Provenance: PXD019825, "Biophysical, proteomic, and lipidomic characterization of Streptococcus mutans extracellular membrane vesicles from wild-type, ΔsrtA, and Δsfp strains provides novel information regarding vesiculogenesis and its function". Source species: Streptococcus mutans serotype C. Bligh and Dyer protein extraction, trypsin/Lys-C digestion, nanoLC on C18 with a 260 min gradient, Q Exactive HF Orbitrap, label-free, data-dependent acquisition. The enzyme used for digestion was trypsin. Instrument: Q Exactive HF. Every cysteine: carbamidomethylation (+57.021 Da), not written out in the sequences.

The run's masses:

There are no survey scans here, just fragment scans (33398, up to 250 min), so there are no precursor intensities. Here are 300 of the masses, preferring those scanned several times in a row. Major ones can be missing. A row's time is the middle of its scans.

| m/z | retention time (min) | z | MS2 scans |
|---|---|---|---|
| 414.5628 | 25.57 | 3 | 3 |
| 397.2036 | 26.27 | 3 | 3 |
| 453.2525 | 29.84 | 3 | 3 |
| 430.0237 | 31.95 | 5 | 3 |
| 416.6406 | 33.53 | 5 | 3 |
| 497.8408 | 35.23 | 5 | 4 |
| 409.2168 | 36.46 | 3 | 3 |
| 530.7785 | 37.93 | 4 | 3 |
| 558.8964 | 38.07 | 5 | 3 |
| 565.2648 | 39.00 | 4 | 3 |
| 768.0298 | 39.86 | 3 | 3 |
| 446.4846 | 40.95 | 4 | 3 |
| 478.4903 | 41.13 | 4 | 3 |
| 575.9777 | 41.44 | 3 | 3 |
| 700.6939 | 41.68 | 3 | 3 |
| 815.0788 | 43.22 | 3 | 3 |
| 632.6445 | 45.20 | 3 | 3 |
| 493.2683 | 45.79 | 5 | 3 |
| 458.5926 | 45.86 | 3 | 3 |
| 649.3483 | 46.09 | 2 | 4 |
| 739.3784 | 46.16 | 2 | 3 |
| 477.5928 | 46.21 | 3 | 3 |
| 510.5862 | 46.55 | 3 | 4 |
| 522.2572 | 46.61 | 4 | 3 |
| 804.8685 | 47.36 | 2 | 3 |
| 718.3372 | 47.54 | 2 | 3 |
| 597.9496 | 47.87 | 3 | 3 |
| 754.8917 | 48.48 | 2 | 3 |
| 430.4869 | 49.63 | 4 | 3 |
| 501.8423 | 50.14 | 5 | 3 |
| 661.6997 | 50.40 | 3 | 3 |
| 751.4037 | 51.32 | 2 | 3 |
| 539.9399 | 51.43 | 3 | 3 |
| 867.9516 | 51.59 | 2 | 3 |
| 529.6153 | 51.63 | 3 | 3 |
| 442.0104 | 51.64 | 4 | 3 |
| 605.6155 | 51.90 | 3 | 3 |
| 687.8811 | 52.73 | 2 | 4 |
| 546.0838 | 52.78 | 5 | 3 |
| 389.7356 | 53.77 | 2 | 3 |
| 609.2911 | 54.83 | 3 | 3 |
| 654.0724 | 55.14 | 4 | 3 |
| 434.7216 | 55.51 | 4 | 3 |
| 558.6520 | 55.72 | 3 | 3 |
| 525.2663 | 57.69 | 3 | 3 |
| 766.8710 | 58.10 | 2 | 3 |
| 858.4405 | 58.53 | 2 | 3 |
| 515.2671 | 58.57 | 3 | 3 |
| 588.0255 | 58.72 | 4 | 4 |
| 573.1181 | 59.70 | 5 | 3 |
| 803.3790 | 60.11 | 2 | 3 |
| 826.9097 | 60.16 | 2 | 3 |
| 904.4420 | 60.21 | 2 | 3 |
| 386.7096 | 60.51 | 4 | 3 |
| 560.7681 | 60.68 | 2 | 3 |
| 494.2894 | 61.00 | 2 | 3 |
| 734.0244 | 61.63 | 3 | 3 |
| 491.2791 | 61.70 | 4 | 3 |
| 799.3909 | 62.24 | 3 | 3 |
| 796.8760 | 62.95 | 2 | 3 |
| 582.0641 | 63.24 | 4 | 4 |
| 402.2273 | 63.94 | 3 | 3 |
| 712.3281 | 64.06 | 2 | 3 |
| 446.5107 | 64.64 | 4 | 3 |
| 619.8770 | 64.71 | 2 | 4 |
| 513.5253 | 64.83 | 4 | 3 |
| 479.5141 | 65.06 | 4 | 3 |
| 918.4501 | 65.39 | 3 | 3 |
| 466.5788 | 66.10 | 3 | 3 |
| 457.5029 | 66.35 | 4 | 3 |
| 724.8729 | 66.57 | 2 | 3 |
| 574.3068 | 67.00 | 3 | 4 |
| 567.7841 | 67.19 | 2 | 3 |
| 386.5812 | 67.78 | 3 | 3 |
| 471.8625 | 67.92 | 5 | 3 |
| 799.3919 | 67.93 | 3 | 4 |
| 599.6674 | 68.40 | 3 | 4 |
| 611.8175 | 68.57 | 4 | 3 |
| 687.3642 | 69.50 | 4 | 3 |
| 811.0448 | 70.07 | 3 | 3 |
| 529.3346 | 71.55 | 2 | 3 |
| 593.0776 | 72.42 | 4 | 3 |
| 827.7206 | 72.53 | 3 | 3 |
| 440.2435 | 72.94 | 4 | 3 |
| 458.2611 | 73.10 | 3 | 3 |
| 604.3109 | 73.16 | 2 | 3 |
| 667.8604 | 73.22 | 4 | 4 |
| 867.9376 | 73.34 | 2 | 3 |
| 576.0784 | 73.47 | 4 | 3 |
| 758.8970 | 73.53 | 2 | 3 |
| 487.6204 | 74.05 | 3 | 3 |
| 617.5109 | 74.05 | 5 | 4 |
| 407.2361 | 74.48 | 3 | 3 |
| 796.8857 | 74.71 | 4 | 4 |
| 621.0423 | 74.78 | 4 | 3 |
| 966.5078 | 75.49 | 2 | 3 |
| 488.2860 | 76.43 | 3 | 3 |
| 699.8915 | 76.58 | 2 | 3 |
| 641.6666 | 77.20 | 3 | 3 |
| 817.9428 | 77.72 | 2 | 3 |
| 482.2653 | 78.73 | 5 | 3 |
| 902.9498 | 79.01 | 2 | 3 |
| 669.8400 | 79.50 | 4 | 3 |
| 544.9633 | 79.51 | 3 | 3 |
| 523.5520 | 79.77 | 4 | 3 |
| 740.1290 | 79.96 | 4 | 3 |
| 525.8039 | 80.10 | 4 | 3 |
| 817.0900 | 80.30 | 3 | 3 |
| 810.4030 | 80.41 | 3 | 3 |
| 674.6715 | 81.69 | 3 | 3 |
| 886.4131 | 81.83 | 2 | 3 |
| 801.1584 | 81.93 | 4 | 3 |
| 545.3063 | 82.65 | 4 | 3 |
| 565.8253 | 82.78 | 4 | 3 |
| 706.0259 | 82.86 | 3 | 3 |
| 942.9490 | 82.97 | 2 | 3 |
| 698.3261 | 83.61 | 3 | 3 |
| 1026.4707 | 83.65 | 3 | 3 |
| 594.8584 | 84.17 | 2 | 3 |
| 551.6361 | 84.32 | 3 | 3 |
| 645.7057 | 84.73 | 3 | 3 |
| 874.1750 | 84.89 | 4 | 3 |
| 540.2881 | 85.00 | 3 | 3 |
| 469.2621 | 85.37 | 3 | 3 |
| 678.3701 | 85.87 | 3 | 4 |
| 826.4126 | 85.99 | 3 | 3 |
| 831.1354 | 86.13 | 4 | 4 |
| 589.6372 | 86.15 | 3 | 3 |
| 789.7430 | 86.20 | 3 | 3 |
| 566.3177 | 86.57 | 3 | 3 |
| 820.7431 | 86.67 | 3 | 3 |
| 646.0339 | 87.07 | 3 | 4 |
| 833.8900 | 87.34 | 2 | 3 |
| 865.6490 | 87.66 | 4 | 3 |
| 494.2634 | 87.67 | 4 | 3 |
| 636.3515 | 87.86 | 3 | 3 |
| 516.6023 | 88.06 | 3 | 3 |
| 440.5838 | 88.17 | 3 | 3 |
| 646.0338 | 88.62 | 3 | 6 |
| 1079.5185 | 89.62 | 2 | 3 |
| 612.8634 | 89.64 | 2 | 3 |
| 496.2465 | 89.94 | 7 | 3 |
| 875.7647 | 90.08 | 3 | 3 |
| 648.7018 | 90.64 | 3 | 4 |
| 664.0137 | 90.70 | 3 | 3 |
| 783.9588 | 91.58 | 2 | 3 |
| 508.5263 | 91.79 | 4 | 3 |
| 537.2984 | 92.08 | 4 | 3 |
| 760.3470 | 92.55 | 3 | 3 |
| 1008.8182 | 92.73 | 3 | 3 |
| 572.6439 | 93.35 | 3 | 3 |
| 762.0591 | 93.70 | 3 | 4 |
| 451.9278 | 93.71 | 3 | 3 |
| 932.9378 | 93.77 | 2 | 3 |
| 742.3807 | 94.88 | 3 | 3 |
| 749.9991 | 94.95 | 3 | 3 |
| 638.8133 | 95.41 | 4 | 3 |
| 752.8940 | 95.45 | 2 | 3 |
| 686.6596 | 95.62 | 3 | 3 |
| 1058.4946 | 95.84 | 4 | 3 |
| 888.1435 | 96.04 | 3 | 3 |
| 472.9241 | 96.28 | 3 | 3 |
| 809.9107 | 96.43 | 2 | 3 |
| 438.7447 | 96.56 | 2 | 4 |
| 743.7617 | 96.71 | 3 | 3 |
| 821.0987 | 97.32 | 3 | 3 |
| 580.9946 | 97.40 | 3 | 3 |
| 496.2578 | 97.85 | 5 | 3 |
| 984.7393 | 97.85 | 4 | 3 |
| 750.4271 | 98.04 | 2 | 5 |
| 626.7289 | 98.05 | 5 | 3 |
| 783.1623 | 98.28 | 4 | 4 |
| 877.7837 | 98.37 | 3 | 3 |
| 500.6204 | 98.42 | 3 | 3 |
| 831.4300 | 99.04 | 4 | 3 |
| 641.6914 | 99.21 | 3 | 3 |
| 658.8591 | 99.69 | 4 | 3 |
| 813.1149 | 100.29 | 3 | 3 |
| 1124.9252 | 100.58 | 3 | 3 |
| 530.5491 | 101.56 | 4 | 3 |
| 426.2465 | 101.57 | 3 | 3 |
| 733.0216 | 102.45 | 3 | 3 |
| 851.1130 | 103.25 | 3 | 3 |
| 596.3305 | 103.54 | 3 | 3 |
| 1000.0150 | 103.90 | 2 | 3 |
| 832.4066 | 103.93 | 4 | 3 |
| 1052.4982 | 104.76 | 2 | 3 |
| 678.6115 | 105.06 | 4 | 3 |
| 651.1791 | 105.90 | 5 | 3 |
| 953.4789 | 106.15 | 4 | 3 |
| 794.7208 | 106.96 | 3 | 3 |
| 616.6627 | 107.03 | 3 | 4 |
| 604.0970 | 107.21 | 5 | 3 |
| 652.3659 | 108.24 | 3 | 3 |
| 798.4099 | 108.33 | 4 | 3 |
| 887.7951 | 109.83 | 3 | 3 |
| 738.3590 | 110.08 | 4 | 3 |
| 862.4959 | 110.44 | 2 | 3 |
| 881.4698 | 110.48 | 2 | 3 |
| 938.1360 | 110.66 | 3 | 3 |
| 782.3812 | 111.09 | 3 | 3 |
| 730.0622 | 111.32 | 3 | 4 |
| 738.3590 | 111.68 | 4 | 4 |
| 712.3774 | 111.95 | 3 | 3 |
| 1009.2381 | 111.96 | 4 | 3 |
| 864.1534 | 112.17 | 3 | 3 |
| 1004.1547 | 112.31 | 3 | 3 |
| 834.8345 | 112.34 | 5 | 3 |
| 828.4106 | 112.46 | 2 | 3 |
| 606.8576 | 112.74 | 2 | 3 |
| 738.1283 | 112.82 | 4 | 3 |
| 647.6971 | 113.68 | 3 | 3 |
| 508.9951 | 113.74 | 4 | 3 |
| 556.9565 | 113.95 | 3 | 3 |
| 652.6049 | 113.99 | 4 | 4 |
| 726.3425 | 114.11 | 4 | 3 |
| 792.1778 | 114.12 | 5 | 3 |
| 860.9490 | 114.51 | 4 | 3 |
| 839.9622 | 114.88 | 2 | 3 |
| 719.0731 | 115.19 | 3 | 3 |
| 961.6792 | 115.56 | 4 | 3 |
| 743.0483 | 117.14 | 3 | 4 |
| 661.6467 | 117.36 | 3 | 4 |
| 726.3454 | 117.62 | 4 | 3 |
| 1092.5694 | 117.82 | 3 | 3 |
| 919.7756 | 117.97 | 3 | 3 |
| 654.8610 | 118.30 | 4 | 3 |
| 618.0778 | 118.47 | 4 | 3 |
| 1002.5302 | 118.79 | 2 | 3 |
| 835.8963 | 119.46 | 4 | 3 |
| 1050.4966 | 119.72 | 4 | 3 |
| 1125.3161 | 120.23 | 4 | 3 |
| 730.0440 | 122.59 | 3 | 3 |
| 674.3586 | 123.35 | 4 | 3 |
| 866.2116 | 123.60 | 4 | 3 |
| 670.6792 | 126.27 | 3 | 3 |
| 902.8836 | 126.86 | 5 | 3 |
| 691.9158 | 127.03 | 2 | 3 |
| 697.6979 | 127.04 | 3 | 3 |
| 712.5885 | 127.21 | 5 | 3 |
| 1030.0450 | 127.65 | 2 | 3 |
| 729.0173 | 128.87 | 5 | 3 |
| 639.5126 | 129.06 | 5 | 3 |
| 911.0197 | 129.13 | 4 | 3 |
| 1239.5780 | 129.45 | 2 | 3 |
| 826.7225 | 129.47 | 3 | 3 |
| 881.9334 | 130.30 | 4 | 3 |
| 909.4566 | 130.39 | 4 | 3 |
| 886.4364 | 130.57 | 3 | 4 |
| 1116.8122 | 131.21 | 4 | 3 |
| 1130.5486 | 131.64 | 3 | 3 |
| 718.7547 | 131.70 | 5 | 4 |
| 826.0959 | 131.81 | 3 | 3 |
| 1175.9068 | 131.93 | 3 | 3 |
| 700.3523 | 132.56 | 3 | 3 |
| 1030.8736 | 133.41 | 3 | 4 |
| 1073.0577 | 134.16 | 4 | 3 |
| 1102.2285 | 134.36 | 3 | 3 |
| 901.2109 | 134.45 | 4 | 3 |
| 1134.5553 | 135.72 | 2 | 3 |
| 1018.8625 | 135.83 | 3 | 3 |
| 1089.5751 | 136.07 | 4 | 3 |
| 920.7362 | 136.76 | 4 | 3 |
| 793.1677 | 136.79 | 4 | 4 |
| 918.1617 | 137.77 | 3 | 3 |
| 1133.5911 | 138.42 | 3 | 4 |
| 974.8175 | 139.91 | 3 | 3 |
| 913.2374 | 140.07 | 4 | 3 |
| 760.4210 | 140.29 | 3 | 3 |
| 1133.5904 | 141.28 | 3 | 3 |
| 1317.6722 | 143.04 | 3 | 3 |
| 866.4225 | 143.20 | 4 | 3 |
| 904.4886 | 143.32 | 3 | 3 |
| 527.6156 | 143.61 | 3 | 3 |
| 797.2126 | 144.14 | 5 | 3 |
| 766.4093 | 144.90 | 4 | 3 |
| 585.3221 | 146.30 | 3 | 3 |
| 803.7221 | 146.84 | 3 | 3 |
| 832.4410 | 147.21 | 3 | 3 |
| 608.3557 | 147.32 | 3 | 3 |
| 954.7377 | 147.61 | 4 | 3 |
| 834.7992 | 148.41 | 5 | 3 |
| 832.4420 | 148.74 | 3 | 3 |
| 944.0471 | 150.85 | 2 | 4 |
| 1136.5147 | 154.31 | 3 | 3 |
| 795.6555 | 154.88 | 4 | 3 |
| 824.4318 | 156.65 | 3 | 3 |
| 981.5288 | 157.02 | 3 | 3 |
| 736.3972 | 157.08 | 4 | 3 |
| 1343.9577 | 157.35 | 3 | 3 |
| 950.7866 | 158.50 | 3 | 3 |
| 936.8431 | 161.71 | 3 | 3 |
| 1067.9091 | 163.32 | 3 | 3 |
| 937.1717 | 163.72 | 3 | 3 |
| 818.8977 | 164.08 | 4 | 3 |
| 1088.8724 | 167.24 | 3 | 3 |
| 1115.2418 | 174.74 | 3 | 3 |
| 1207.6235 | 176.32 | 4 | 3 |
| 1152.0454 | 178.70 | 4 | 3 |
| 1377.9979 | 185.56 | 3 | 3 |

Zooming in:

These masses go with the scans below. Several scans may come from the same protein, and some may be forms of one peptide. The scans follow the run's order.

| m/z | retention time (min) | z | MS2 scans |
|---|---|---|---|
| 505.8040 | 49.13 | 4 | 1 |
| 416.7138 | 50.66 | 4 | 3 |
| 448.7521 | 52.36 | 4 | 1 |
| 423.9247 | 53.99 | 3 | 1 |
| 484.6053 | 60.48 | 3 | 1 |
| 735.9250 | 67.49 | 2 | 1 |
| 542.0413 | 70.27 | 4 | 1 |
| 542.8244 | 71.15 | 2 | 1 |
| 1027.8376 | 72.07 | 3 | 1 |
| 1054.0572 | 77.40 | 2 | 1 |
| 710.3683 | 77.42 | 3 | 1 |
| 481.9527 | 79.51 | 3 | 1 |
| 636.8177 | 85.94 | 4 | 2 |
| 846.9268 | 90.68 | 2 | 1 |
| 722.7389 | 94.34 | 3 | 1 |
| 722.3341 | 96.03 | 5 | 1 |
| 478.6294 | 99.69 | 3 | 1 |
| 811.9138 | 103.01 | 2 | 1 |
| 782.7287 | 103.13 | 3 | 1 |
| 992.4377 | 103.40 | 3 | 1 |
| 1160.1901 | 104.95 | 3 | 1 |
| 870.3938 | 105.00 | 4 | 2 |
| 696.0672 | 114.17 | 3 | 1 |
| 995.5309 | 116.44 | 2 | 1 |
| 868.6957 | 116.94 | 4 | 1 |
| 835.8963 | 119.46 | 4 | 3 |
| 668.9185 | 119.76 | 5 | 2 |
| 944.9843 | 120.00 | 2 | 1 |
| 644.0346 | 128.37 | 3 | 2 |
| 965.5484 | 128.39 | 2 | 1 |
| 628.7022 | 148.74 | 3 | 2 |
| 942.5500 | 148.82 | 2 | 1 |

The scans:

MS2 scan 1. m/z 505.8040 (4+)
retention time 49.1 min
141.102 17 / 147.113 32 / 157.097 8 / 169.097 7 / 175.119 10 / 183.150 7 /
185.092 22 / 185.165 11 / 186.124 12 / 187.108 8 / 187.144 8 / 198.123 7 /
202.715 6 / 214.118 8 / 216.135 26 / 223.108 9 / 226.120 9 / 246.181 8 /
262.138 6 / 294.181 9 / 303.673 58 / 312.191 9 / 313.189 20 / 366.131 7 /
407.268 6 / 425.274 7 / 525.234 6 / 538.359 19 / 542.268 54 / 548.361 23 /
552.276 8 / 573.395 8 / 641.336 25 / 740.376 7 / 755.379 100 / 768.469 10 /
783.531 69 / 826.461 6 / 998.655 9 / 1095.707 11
Rank 1: NARAEVNVAPSKPITILVK
Certainty: 99%
Annotated peaks: y1 (147.113), y2 (246.181), y5 (573.395), y7 (783.531), y9 (998.655), y10 (1095.707), y10++ (548.361), b5 (542.268), b6 (641.336), b7 (755.379), b5-NH3 (525.234), int. AP-CO (141.102), int. PS-CO (157.097), int. AP (169.097), int. PS (185.092), int. VN-CO (186.124), int. SK-H2O (198.123), int. VN (214.118), int. SK (216.135), int. PIT-H2O (294.181), int. PIT (312.191), int. VNV (313.189), int. PITI (425.274), int. PITIL (538.359)

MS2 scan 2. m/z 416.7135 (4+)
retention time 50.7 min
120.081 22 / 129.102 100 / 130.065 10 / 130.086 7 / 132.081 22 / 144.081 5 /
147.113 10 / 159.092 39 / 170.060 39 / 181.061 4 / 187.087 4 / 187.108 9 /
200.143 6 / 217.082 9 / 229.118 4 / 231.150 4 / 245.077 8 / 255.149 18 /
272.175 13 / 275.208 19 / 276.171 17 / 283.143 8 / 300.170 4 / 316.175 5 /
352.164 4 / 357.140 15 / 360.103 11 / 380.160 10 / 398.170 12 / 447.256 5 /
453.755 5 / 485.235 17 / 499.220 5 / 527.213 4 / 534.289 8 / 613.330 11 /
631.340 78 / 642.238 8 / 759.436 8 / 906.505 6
Rank 1: WLDEDVFKPSGDKK
Certainty: 99%
Annotated peaks: y1 (147.113), y2 (275.208), y4 (447.256), y5 (534.289), y6 (631.340), y6++ (316.175), y7 (759.436), y8 (906.505), y8++ (453.755), b2 (300.170), y1-H2O (129.102), y1-NH3 (130.086), y3-NH3++ (187.108), y6-H2O (613.330), a2 (272.175), int. DE-CO (217.082), int. LD (229.118), int. DE (245.077), int. FK (276.171), int. PSGD (357.140), int. DED (360.103), int. PSGDK (485.235), immonium F (120.081), immonium W (159.092)

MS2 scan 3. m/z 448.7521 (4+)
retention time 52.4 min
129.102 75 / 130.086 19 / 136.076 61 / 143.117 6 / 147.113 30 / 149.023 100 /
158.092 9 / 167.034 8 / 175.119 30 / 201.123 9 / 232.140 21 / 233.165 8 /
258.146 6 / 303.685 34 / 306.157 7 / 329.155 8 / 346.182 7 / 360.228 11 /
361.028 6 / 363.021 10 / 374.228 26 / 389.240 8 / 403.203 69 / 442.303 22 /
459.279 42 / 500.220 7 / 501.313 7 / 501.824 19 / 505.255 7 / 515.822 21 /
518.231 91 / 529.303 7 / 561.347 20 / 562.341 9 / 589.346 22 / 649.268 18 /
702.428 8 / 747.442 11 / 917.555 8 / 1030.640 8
Rank 1: LSKIPAHIGIIMDGNGR
Certainty: 99%
Annotated peaks: y1 (175.119), y2 (232.140), y3 (346.182), y4 (403.203), y5 (518.231), y6 (649.268), b2 (201.123), b4 (442.303), b7 (747.442), b7++ (374.228), b9 (917.555), b9++ (459.279), b10 (1030.640), b10++ (515.822), y1-NH3 (158.092), y3-NH3 (329.155), y5-H2O (500.220), int. PAH (306.157), int. PAHIGI (589.346)

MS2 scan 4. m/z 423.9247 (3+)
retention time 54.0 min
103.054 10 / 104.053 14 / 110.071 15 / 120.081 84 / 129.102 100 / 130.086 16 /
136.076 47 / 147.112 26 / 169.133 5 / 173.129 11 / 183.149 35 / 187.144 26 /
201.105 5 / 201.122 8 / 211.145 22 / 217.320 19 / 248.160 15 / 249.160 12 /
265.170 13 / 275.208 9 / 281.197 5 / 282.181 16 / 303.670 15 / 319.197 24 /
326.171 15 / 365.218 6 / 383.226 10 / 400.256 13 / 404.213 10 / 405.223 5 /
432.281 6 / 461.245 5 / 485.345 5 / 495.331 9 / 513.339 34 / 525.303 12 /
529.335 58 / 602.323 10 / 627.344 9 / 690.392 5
Rank 1: GK[+14.0157]ISLPMPIATK
Certainty: 70%
Next best: anything else 30%
Annotated peaks: y1 (147.112), y2 (248.160), y3 (319.197), y4 (432.281), y5 (529.335), y5++ (265.170), b4 (400.256), b5 (513.339), y1-H2O (129.102), y1-NH3 (130.086), b4-NH3 (383.226), b5-H2O (495.331), a5 (485.345), int. PIA (282.181), immonium M (104.053)

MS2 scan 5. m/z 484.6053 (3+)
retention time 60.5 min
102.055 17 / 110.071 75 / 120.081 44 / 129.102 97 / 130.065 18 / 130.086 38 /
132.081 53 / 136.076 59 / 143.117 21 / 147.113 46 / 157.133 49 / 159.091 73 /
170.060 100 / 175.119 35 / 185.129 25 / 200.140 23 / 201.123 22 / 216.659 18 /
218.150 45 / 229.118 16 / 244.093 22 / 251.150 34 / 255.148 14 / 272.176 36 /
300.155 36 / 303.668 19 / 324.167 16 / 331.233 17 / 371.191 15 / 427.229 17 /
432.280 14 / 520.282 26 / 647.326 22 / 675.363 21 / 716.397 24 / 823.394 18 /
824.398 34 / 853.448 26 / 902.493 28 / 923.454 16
Rank 1: WILHNLNETIAK
Certainty: 99%
Annotated peaks: y1 (147.113), y2 (218.150), y3 (331.233), y4 (432.280), y6 (675.363), y8 (902.493), y9++ (520.282), y1-H2O (129.102), y1-NH3 (130.086), y2-H2O (200.140), y2-NH3 (201.123), b5-NH3 (647.326), b5-NH3++ (324.167), a2 (272.176), immonium E (102.055), immonium H (110.071), immonium W (159.091)

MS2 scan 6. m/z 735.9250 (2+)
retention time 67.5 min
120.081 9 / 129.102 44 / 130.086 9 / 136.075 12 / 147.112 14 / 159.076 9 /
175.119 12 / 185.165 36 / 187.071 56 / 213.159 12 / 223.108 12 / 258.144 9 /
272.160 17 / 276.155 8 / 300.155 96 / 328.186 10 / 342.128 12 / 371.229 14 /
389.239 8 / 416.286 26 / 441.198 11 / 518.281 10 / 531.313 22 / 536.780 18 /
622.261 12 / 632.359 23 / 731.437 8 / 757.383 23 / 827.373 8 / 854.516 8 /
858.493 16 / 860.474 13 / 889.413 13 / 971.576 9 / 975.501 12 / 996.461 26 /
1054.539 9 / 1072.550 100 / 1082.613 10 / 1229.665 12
Rank 1: KLEEIGALVEIEK
Certainty: 90%
Annotated peaks: y1 (147.112), y2 (276.155), y3 (389.239), y4 (518.281), y8 (858.493), y9 (971.576), y11 (1229.665), b3 (371.229), b10 (1082.613), y1-H2O (129.102), y1-NH3 (130.086), y2-H2O (258.144)

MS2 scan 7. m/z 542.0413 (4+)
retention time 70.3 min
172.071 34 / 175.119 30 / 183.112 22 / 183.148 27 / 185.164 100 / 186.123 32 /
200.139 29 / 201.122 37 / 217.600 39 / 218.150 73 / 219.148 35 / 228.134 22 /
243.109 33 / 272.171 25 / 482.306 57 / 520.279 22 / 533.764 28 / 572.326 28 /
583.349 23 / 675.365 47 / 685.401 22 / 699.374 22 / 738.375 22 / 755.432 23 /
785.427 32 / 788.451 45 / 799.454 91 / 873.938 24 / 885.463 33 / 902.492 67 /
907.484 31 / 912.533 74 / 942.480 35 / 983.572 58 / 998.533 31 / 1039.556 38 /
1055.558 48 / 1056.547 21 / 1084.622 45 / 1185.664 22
Relative to scan 5, the neutral mass is about 713.34 Da heavier. The peaks in common include scan 5's y2, y6, y8 and y9++.
Rank 1: AGNVTDRWILHNLNETIAK
Certainty: 90%
Annotated peaks: y2 (218.150), y6 (675.365), y7 (788.451), y8 (902.492), y9 (1039.556), y9++ (520.279), b3 (243.109), y2-H2O (200.139), y2-NH3 (201.122), y8-NH3 (885.463)
Probable second peptide in the scan: LVNDTTAINLHFIR/3 at m/z 542.97, with y1 (175.119), y4 (572.326), y6 (799.454), y8 (983.572), y9 (1084.622), y10 (1185.664)

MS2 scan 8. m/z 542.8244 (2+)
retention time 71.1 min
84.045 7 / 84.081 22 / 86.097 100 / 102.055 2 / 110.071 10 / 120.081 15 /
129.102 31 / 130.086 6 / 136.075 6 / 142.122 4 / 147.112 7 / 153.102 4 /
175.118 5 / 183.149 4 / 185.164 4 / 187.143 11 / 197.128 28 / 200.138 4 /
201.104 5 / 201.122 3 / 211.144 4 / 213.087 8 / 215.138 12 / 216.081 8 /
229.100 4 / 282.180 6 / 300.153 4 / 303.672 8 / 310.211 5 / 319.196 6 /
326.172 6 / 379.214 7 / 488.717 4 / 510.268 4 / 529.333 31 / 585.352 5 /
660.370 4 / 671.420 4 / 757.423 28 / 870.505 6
Rank 1: ITLPMPIATK
Certainty: 99%
Annotated peaks: y1 (147.112), y3 (319.196), y5 (529.333), y6 (660.370), y7 (757.423), y7++ (379.214), y8 (870.505), b2 (215.138), y1-H2O (129.102), y1-NH3 (130.086), b2-H2O (197.128), b3-H2O (310.211), a2 (187.143), int. LP-CO (183.149), int. PM-CO (201.104), int. LP (211.144), int. PM (229.100), int. PIA (282.180), int. PMPIA (510.268), immonium K-NH3 (84.081), immonium L/I (86.097)

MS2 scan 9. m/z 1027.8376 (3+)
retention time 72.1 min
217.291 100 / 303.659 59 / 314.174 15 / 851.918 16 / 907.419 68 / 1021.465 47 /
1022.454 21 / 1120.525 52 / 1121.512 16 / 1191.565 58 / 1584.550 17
Rank 1: ALEVATTRPETMFGDTAVAVNPNDDRYK
Certainty: 60%
Next best: anything else 40%
Annotated peaks: y7 (907.419), y8 (1021.465), y9 (1120.525), y10 (1191.565), b3 (314.174), b16-H2O++ (851.918)

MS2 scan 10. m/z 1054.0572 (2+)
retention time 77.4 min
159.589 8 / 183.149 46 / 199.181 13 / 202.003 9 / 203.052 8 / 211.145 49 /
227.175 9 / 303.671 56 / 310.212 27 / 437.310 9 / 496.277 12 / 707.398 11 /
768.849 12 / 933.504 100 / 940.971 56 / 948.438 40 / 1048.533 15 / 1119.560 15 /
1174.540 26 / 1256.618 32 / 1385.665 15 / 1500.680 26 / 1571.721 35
Rank 1: LIPIVADEHADPEFGTGVVK
Certainty: 99%
Annotated peaks: y7 (707.398), y9 (933.504), y10 (1048.533), y11 (1119.560), y12 (1256.618), y13 (1385.665), y14 (1500.680), y15 (1571.721), y18++ (940.971), b2 (227.175), b4 (437.310), a2 (199.181), int. IP-CO (183.149), int. IP (211.145), int. PIV (310.212), int. PIVAD (496.277)

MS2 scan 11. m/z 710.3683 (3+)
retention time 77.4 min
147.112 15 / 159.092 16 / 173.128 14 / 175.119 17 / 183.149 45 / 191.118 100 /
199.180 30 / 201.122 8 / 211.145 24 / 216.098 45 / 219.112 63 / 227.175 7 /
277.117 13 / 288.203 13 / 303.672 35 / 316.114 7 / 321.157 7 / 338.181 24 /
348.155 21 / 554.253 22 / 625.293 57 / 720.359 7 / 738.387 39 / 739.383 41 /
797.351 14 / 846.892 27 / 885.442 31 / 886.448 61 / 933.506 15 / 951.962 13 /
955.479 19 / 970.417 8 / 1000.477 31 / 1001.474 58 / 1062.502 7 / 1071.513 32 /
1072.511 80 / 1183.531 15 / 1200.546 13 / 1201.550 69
Rank 1: LIPIVADEHADPEFGTGVVK and a sodium ion in place of a proton (+21.982 Da), position not fixed by the fragments
Certainty: 40%
Next best: anything else 60%
Annotated peaks: y1 (147.112), y3++ (173.128), y9 (955.479), y16++ (846.892), y18++ (951.962), b2 (227.175), a2 (199.180)

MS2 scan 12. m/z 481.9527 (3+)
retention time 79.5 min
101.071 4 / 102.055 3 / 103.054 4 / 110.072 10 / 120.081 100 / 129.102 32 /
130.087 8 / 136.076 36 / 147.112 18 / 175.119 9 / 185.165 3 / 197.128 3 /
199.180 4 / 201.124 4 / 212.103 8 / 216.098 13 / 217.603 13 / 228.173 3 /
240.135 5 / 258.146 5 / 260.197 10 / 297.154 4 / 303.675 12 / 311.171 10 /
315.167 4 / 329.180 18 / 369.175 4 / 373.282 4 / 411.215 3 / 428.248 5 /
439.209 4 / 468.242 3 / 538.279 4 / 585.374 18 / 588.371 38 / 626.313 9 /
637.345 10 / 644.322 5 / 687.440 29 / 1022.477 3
Rank 1: EKEVSALVSQLLK
Certainty: 99%
Annotated peaks: y1 (147.112), y2 (260.197), y3 (373.282), y5 (588.371), y6 (687.440), b2 (258.146), b6 (644.322), y1-H2O (129.102), y1-NH3 (130.087), b2-H2O (240.135), b3-H2O (369.175), b4-H2O (468.242), b6-H2O (626.313), a1 (102.055), int. VSQ-H2O (297.154), int. SQL-H2O (311.171), int. VSQ (315.167), int. SQL (329.180), int. LVSQ (428.248), immonium Q (101.071)

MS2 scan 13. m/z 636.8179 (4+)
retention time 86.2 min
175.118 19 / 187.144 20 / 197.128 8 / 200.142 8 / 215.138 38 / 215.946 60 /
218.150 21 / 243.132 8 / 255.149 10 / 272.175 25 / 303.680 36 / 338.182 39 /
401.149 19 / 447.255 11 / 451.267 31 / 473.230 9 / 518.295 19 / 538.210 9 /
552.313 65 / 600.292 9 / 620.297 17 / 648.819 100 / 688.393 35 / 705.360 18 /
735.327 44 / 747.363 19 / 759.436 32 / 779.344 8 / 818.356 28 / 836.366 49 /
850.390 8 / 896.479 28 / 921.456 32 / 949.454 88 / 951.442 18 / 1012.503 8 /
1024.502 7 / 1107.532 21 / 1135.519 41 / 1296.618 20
Rank 1: RMQGFDTLWLPGMDHAGIATQAK
Certainty: 99%
Annotated peaks: y2 (218.150), y4 (447.255), y5 (518.295), y7 (688.393), y8 (759.436), y9 (896.479), y12++ (600.292), y13 (1296.618), y13++ (648.819), y14++ (705.360), b4 (473.230), b5 (620.297), b6 (735.327), b7 (836.366), b8 (949.454), b9 (1135.519), b7-H2O (818.356), a8 (921.456), a9 (1107.532), int. TL-CO (187.144), int. TL-H2O (197.128), int. TL (215.138), int. PGMD (401.149), int. PGMDH (538.210)

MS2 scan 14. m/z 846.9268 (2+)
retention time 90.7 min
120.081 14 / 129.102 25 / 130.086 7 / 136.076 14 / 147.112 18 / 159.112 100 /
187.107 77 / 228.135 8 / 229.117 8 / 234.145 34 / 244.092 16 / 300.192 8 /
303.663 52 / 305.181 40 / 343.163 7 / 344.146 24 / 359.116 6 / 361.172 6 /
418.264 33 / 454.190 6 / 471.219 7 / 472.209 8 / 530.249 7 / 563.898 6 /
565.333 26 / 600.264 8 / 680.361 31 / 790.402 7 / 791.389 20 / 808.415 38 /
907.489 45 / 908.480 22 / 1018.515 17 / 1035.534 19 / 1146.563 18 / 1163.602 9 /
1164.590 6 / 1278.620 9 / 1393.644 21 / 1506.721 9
Rank 1: SVLDDQQVQDFLASK
Certainty: 99%
Annotated peaks: y1 (147.112), y2 (234.145), y3 (305.181), y4 (418.264), y5 (565.333), y6 (680.361), y7 (808.415), y8 (907.489), y9 (1035.534), y10 (1163.602), y11 (1278.620), y12 (1393.644), y13 (1506.721), b2 (187.107), b3 (300.192), b5 (530.249), y1-H2O (129.102), y1-NH3 (130.086), y7-H2O (790.402), y7-NH3 (791.389), y9-NH3 (1018.515), y10-NH3 (1146.563), a2 (159.112), int. QV (228.135), int. LD (229.117), int. DQ (244.092), int. VQD (343.163), int. LDD (344.146), int. DDQ (359.116), int. DQQV (471.219), immonium F (120.081)

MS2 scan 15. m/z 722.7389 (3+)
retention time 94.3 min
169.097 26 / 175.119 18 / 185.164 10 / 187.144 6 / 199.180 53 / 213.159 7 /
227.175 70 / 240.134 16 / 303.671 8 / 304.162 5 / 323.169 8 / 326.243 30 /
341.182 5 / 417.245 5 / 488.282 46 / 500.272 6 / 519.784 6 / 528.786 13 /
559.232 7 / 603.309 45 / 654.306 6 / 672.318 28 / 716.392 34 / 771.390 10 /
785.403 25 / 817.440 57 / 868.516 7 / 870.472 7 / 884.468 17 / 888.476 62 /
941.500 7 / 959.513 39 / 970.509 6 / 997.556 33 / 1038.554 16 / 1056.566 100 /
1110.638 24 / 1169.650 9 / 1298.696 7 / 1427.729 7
Rank 1: ILVIGDKEELPAATLDALER
Certainty: 99%
Annotated peaks: y1 (175.119), y2 (304.162), y3 (417.245), y4 (488.282), y5 (603.309), y6 (716.392), y7 (817.440), y8 (888.476), y9 (959.513), y10 (1056.566), y10++ (528.786), y11 (1169.650), y12 (1298.696), y13 (1427.729), y18++ (970.509), b2 (227.175), b3 (326.243), b8 (868.516), b9 (997.556), b10 (1110.638), y8-H2O (870.472), y9-H2O (941.500), y10-H2O (1038.554), y10-H2O++ (519.784), a2 (199.180), int. PA (169.097), int. LV-CO (185.164), int. LV (213.159), int. PAA (240.134), int. PAAT (341.182), int. KEEL (500.272)

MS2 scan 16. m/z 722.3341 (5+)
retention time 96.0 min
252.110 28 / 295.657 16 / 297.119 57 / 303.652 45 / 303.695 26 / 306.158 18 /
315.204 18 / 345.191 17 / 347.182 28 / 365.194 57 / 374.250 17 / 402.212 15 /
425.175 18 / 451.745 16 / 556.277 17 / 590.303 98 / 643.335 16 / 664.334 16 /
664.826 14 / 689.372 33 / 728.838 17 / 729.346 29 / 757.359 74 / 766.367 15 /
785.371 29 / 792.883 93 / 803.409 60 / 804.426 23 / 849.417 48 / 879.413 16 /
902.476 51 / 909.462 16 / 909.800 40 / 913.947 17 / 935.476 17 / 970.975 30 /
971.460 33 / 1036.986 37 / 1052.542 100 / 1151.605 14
Rank 1: HNLPQVNVMNDDGTMNELAGEFAGMDRFEARK as its M+1 isotope
Certainty: 90%
Annotated peaks: y3 (374.250), y8 (1052.542), y11++ (664.334), y13++ (757.359), y14++ (792.883), y15++ (849.417), y16++ (913.947), y17++ (970.975), b2 (252.110), b3 (365.194), b5 (590.303), b5++ (295.657), b6 (689.372), b6++ (345.191), b7 (803.409), b7++ (402.212), b8 (902.476), b8++ (451.745), b3-H2O (347.182)

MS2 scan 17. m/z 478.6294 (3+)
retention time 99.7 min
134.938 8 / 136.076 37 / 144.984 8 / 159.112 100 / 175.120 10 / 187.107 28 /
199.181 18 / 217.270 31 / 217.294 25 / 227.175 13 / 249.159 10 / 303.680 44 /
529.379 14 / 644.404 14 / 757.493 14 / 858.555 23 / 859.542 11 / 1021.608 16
Rank 1: SVLLYTLDKILR
Certainty: 99%
Annotated peaks: y1 (175.120), y4 (529.379), y5 (644.404), y6 (757.493), y7 (858.555), y8 (1021.608), b2 (187.107), a2 (159.112), int. LL-CO (199.181), int. LL (227.175), immonium Y (136.076)

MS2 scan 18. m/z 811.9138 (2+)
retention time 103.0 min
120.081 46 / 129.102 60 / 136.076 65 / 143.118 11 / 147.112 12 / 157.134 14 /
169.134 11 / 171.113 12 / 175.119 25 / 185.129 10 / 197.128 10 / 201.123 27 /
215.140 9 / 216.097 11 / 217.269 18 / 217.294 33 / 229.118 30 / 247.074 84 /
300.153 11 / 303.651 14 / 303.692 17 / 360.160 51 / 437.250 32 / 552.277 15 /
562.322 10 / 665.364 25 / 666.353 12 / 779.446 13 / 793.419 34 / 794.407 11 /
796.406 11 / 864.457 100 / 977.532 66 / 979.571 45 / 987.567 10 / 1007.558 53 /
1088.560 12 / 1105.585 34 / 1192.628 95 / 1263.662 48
Rank 1: MDLASQLAQIDVYR
Certainty: 99%
Annotated peaks: y1 (175.119), y3 (437.250), y4 (552.277), y5 (665.364), y6 (793.419), y7 (864.457), y8 (977.532), y10 (1192.628), y11 (1263.662), b2 (247.074), b3 (360.160), int. LA-CO (157.134), int. LA (185.129), int. DL-CO (201.123), int. SQ (216.097), int. DL (229.118), int. DLA (300.153), immonium Y (136.076)

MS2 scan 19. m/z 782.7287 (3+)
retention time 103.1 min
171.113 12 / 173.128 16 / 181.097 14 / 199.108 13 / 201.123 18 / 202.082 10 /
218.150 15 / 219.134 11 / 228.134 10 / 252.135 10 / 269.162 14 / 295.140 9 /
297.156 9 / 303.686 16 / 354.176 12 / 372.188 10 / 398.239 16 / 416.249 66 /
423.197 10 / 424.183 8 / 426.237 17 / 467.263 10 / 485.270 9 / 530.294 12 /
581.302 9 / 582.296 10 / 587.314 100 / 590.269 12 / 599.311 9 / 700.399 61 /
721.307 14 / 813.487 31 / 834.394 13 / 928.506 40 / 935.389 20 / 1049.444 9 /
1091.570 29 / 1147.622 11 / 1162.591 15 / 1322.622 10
Rank 1: GGSIGLNPTVQCAYDLLGNPTAK
Certainty: 99%
Annotated peaks: y2 (218.150), y4 (416.249), y5 (530.294), y6 (587.314), y7 (700.399), y8 (813.487), y9 (928.506), y10 (1091.570), y11 (1162.591), y12 (1322.622), b3 (202.082), b5 (372.188), b6 (485.270), b7 (599.311), y2-NH3 (201.123), y4-H2O (398.239), b4-H2O (297.156), b5-H2O (354.176), b6-H2O (467.263), b7-H2O (581.302), b7-NH3 (582.296), int. IG (171.113), int. PT-H2O (181.097), int. PT (199.108), int. LN (228.134), int. LNPT (426.237)

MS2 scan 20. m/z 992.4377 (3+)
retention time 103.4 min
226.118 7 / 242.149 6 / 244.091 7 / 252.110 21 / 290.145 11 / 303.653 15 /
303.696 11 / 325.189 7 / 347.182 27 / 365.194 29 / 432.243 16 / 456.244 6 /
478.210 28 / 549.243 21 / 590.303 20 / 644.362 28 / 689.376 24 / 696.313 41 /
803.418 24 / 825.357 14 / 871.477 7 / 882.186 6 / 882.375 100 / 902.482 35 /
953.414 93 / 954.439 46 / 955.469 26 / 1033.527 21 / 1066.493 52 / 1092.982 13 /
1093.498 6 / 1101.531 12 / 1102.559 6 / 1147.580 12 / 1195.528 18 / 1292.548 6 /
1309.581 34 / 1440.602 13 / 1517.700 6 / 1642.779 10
Rank 1: HNLPQVNVMNDDGTMNELAGEFAGMDR
Certainty: 99%
Annotated peaks: y2 (290.145), y4 (478.210), y5 (549.243), y6 (696.313), y7 (825.357), y8 (882.375), y9 (953.414), y10 (1066.493), y11 (1195.528), y12 (1309.581), y13 (1440.602), b2 (252.110), b3 (365.194), b5 (590.303), b6 (689.376), b7 (803.418), b8 (902.482), b9 (1033.527), b10 (1147.580), y12-NH3 (1292.548), b3-H2O (347.182), b14-H2O (1517.700), int. PQ (226.118), int. LAG (242.149), int. NE (244.091), int. NLP (325.189)

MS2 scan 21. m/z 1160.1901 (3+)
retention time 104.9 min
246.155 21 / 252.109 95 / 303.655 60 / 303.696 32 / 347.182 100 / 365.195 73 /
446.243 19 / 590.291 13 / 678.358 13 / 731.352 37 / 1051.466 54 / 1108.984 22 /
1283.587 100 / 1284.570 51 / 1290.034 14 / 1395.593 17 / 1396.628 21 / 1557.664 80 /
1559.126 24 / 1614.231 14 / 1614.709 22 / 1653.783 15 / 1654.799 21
Rank 1: HNLPQVNVMNDDGTMNELAGEFAGMDRFEAR
Certainty: 60%
Next best: anything else 40%
Annotated peaks: y2 (246.155), y5 (678.358), y19++ (1051.466), y20++ (1108.984), y25++ (1395.593), y28++ (1557.664), y29++ (1614.231), b2 (252.109), b3 (365.195), b3-H2O (347.182)

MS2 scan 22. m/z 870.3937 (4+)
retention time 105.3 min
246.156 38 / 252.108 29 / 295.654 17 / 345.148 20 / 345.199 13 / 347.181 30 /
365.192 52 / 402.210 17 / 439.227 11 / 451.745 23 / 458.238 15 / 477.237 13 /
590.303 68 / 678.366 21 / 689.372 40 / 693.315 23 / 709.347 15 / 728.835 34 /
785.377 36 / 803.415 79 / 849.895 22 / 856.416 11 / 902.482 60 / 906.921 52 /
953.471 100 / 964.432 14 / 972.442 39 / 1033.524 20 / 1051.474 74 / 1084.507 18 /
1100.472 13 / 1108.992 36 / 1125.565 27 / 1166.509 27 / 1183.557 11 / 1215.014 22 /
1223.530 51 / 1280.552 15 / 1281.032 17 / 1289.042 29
Relative to scan 20, the neutral mass is about 503.25 Da heavier. Recurring here: scan 20's b2, b3, b5, b6, b7, b8 and b9.
Rank 1: HNLPQVNVMNDDGTMNELAGEFAGMDRFEAR
Certainty: 99%
Annotated peaks: y2 (246.156), y5 (678.366), y12++ (693.315), y13++ (728.835), y14++ (785.377), y15++ (849.895), y16++ (906.921), y17++ (972.442), y19++ (1051.474), y20++ (1108.992), y21++ (1166.509), y22++ (1223.530), y23++ (1289.042), b2 (252.108), b3 (365.192), b5 (590.303), b5++ (295.654), b6 (689.372), b7 (803.415), b7++ (402.210), b8 (902.482), b8++ (451.745), b9 (1033.524), y8-NH3 (964.432), y20-NH3++ (1100.472), y22-NH3++ (1215.014), b3-H2O (347.181), int. PQVN (439.227)

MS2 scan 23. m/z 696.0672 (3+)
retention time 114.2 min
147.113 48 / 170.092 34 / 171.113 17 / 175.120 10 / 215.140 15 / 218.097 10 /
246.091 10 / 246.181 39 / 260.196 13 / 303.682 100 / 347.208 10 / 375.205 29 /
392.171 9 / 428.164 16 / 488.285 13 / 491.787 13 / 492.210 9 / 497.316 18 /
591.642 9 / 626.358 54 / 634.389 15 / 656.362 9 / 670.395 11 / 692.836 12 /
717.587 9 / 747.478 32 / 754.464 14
Rank 1: RNLIEKIDDEIIGGFIIK
Certainty: 90%
Annotated peaks: y1 (147.113), y2 (260.196), y6 (634.389), y7 (747.478), b4 (497.316), b5 (626.358), b6 (754.464), b8++ (491.787), int. IGGF (375.205)

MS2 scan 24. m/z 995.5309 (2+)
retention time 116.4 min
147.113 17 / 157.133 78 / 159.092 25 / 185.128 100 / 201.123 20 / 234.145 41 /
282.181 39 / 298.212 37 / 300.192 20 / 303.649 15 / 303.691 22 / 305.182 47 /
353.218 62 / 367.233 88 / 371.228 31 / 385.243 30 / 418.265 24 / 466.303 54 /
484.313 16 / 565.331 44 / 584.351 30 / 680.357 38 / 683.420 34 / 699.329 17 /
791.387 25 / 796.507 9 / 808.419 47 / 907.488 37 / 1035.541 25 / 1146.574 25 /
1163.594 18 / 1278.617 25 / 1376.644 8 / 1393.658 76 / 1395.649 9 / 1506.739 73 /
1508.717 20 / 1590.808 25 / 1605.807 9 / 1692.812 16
Against scan 14, the neutral mass is about 297.21 Da heavier. Recurring here: scan 14's y5, y6, y7, y8, y9, y10, y12 and y13. Moved by the same mass: scan 14's b2 to 484.313 (b5 here).
Rank 1: AILSVLDDQQVQDFLASK
Certainty: 99%
Annotated peaks: y1 (147.113), y2 (234.145), y3 (305.182), y4 (418.265), y5 (565.331), y6 (680.357), y7 (808.419), y8 (907.488), y9 (1035.541), y10 (1163.594), y12 (1393.658), y13 (1506.739), y14 (1605.807), b2 (185.128), b3 (298.212), b4 (385.243), b5 (484.313), y7-NH3 (791.387), y10-NH3 (1146.574), b4-H2O (367.233), b5-H2O (466.303), a2 (157.133), int. LS (201.123), int. LSV-H2O (282.181), int. LSV (300.192)

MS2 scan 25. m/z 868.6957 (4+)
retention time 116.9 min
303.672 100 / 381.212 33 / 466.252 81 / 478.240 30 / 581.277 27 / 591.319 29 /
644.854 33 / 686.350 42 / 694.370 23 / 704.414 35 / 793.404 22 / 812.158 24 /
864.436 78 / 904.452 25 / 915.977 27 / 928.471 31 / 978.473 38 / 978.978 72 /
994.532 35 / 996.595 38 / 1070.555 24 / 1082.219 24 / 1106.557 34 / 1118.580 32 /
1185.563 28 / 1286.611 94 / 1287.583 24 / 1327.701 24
Rank 1: DIPGSHVLIKDNLNPSDEIKTDAAELAAYFSK
Certainty: 60%
Next best: anything else 40%
Annotated peaks: y3 (381.212), y6 (686.350), y8 (928.471), y10 (1070.555), y11 (1185.563), y12 (1286.611), y18++ (978.473), parent-NH3++++ (864.436), int. PGSHV (478.240), int. PGSHVL (591.319), y18++ isotope (978.978)

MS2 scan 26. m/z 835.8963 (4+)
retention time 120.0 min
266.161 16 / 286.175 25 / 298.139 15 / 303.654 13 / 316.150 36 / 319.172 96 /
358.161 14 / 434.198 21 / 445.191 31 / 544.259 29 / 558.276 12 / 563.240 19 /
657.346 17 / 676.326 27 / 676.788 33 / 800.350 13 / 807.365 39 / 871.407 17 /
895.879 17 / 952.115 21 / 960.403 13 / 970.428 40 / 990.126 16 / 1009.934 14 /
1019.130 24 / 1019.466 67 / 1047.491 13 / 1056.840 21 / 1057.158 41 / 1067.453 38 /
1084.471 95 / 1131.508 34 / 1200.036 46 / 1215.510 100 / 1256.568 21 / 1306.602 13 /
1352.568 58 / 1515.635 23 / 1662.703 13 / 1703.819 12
Rank 1: TALSDIEVIHKDVEGAFYHMNYMLEDGSR
Certainty: 99%
Annotated peaks: y3 (319.172), y4 (434.198), y5 (563.240), y6 (676.326), y7 (807.365), y8 (970.428), y9 (1084.471), y10 (1215.510), y11 (1352.568), y11++ (676.788), y12 (1515.635), y13 (1662.703), y15++ (895.879), y16++ (960.403), y17++ (1009.934), y18++ (1067.453), y19++ (1131.508), y20++ (1200.036), y20+++ (800.350), y21++ (1256.568), y25+++ (990.126), y26+++ (1019.130), y27+++ (1056.840), b3 (286.175), int. HK (266.161), int. LSD-H2O (298.139), int. LSD (316.150), int. DIE (358.161), int. SDIE (445.191), y26+++ isotope (1019.466)

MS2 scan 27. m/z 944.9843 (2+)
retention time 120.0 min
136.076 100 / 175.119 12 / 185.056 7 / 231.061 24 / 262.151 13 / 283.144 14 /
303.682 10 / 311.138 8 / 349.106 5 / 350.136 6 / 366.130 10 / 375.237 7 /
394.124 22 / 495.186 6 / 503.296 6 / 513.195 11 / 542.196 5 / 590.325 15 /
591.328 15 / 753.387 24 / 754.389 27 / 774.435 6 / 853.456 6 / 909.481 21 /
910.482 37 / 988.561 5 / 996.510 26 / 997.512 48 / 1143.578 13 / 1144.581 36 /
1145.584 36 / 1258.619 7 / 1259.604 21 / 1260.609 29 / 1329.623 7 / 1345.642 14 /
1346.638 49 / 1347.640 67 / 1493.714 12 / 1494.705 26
Rank 1: AGMDALQDVTIAASELGVK
Certainty: 60%
Next best: anything else 40%
Annotated peaks: y8 (774.435), y10 (988.561), y18++ (909.481)

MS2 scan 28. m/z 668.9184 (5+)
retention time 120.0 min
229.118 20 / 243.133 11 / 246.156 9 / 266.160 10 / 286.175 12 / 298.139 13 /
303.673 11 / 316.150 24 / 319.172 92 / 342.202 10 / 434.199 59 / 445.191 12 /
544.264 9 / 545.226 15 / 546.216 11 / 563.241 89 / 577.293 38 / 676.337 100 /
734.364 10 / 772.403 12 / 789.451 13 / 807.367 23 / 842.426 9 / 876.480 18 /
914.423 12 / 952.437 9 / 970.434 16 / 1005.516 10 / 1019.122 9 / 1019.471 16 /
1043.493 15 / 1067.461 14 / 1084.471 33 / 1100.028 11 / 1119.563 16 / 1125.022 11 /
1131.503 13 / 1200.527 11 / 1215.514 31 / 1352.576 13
The same neutral mass as scan 26, in a different charge state and at about the same time. The peaks in common include that scan's y7, y8, y9, y10, y11, y18++, y19++ and y26+++.
Rank 1: TALSDIEVIHKDVEGAFYHMNYMLEDGSR
Certainty: 90%
Annotated peaks: y3 (319.172), y4 (434.199), y5 (563.241), y6 (676.337), y7 (807.367), y8 (970.434), y9 (1084.471), y10 (1215.514), y11 (1352.576), y18++ (1067.461), y19++ (1131.503), y26+++ (1019.122), b3 (286.175), y5-H2O (545.226), y5-NH3 (546.216), int. DI (229.118), int. IE (243.133), int. HK (266.160), int. LSD-H2O (298.139), int. LSD (316.150), int. IEV (342.202), int. SDIE (445.191)

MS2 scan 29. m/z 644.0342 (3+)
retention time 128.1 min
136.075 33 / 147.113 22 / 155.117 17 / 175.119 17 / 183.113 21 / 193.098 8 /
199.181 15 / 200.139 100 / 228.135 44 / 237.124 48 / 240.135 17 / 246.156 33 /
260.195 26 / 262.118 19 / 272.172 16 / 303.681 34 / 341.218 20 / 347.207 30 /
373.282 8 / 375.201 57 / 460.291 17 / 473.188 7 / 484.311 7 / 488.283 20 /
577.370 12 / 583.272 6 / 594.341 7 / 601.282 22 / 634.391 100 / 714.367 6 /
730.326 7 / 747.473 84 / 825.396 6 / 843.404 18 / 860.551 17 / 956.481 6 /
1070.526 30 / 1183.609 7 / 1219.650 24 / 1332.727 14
Relative to scan 23, the neutral mass is about 156.10 Da lighter. The peaks in common include that scan's y1, y2, y6 and y7. Shifted by that mass: scan 23's b4 to 341.218 (b3 here).
Rank 1: NLIEKIDDEIIGGFIIK
Certainty: 99%
Annotated peaks: y1 (147.113), y2 (260.195), y3 (373.282), y5 (577.370), y6 (634.391), y7 (747.473), y8 (860.551), y11 (1219.650), y12 (1332.727), b2 (228.135), b3 (341.218), b9 (1070.526), b10 (1183.609), a2 (200.139), int. GGF (262.118), int. IGGF (375.201), int. IDDE (473.188), int. LIEK (484.311)

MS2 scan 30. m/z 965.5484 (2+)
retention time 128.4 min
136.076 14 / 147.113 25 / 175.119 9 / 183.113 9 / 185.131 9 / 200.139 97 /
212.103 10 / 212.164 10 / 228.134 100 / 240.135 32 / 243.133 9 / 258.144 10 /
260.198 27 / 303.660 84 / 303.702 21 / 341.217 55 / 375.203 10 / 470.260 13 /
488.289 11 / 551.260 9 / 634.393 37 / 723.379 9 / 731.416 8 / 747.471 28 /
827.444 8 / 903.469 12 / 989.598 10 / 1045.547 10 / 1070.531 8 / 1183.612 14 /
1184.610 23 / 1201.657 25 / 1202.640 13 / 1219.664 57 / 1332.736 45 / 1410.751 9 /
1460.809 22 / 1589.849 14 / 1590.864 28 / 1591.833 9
Same neutral mass as scan 29, in a different charge state and at about the same time. Recurring here: scan 29's b9, b10, y1, y2, y6, y7, y11 and y12.
Rank 1: NLIEKIDDEIIGGFIIK
Certainty: 99%
Annotated peaks: y1 (147.113), y2 (260.198), y6 (634.393), y7 (747.471), y9 (989.598), y11 (1219.664), y12 (1332.736), y13 (1460.809), y14 (1589.849), b2 (228.134), b3 (341.217), b4 (470.260), b9 (1070.531), b10 (1183.612), b13 (1410.751), y11-H2O (1201.657), y11-NH3 (1202.640), b15-NH3++ (827.444), a2 (200.139), int. EK-H2O (240.135), int. IE (243.133), int. EK (258.144), int. IGGF (375.203)

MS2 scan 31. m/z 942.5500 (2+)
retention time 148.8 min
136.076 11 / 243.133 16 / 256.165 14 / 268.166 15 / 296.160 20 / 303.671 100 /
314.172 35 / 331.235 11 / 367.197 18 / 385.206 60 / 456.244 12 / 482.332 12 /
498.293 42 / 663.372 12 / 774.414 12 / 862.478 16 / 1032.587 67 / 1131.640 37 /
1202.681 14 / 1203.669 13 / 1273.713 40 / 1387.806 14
Rank 1: ELAAIIAAVGLAQNFAALK
Certainty: 99%
Annotated peaks: y3 (331.235), y6 (663.372), y8 (862.478), y10 (1032.587), y11 (1131.640), y12 (1202.681), y13 (1273.713), b2 (243.133), b3 (314.172), b4 (385.206), b5 (498.293), y7-NH3 (774.414), b3-H2O (296.160), b4-H2O (367.197), int. LAA (256.165)

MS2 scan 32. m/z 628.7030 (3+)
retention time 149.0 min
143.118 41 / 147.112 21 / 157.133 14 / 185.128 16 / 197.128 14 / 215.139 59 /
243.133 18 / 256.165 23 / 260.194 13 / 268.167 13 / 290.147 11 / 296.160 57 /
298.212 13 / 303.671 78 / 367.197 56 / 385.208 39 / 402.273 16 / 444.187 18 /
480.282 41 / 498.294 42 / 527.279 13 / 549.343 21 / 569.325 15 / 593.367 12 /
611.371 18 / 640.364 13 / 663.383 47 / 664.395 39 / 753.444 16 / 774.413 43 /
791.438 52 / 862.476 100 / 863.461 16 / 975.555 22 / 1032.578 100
The same neutral mass as scan 31, in a different charge state and at about the same time. Shared peaks include that scan's b2, b4, b5, y6, y8 and y10.
Rank 1: ELAAIIAAVGLAQNFAALK
Certainty: 99%
Annotated peaks: y1 (147.112), y2 (260.194), y4 (402.273), y5 (549.343), y6 (663.383), y7 (791.438), y8 (862.476), y9 (975.555), y10 (1032.578), b2 (243.133), b4 (385.208), b5 (498.294), b6 (611.371), b8 (753.444), y7-NH3 (774.413), b3-H2O (296.160), b4-H2O (367.197), b5-H2O (480.282), b6-H2O (593.367), b7-H2O (664.395), a2 (215.139), int. LA-CO (157.133), int. LA (185.128), int. LAA (256.165), int. FAA (290.147), int. AII (298.212)

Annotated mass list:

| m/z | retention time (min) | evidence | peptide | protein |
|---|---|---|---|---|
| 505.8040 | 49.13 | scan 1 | NARAEVNVAPSKPITILVK | valS |
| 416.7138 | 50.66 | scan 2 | WLDEDVFKPSGDKK | a variant or close relative of valS |
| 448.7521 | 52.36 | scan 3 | LSKIPAHIGIIMDGNGR | uppS |
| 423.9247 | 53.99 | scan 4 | GK[+14.0157]ISLPMPIATK (uncertain) | a variant or close relative of 3-hydroxy-3-methylglutaryl coenzyme A reductase (A0AAX1K533), if the peptide is right |
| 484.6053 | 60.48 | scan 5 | WILHNLNETIAK | valS |
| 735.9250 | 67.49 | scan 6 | KLEEIGALVEIEK | valS |
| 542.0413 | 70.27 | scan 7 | AGNVTDRWILHNLNETIAK | valS |
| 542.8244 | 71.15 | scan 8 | ITLPMPIATK | 3-hydroxy-3-methylglutaryl coenzyme A reductase (A0AAX1K533) |
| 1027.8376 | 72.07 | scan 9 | ALEVATTRPETMFGDTAVAVNPNDDRYK (uncertain) | valS, if the peptide is right |
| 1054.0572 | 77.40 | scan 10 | LIPIVADEHADPEFGTGVVK | valS |
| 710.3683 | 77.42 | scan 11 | LIPIVADEHADPEFGTGVVK and a sodium ion in place of a proton (+21.982 Da), position not fixed by the fragments (only a guess) | valS, if the peptide is right |
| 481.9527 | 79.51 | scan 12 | EKEVSALVSQLLK | 3-hydroxy-3-methylglutaryl coenzyme A reductase (A0AAX1K533) |
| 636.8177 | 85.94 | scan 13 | RMQGFDTLWLPGMDHAGIATQAK | valS |
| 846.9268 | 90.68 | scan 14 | SVLDDQQVQDFLASK | atpH |
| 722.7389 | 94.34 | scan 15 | ILVIGDKEELPAATLDALER | uppS |
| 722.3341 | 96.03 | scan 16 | HNLPQVNVMNDDGTMNELAGEFAGMDRFEARK as its M+1 isotope | - |
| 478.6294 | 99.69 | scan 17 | SVLLYTLDKILR | valS |
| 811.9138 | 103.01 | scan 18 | MDLASQLAQIDVYR | 3-hydroxy-3-methylglutaryl coenzyme A reductase (A0AAX1K533) |
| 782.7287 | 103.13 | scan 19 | GGSIGLNPTVQCAYDLLGNPTAK | 3-hydroxy-3-methylglutaryl coenzyme A reductase (A0AAX1K533) |
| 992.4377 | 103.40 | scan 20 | HNLPQVNVMNDDGTMNELAGEFAGMDR | valS |
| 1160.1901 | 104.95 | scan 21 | HNLPQVNVMNDDGTMNELAGEFAGMDRFEAR (uncertain) | valS, if the peptide is right |
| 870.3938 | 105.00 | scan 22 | HNLPQVNVMNDDGTMNELAGEFAGMDRFEAR | valS |
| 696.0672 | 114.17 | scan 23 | RNLIEKIDDEIIGGFIIK | atpH |
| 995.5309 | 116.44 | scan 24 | AILSVLDDQQVQDFLASK | atpH |
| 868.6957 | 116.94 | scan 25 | DIPGSHVLIKDNLNPSDEIKTDAAELAAYFSK (uncertain) | rqcH, if the peptide is right |
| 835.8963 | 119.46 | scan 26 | TALSDIEVIHKDVEGAFYHMNYMLEDGSR | valS |
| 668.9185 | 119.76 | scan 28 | TALSDIEVIHKDVEGAFYHMNYMLEDGSR | valS |
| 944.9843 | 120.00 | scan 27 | AGMDALQDVTIAASELGVK (uncertain) | uppS, if the peptide is right |
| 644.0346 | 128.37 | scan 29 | NLIEKIDDEIIGGFIIK | atpH |
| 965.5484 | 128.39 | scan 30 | NLIEKIDDEIIGGFIIK | atpH |
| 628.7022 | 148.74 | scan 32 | ELAAIIAAVGLAQNFAALK | 3-hydroxy-3-methylglutaryl coenzyme A reductase (A0AAX1K533) |
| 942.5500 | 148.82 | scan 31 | ELAAIIAAVGLAQNFAALK | 3-hydroxy-3-methylglutaryl coenzyme A reductase (A0AAX1K533) |

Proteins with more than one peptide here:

- Scans 1, 2, 5, 6, 7, 10, 13, 17, 20, 22, 26 and 28: 11 peptides of Valine--tRNA ligase (valS, Q8DSL1) or of its close relatives. Scans 9, 11 and 21 may belong here too.
- Scans 3 and 15: 2 peptides of Isoprenyl transferase (uppS, Q8DSJ7). These scans cover residues 13-29 and 106-125 of its 249 residues. Scan 27 may belong here too.
- Scans 8, 12, 18, 19, 31 and 32: 5 peptides of 3-hydroxy-3-methylglutaryl coenzyme A reductase (IGS65_003485, A0AAX1K533). These scans cover residues 248-261, 320-371 and 398-410 of its 427 residues. Scan 4 may belong here too.
- Scans 14, 23, 24, 29 and 30: 4 peptides of ATP synthase subunit delta (atpH, P95786). These scans cover residues 35-52 and 139-156 of its 178 residues.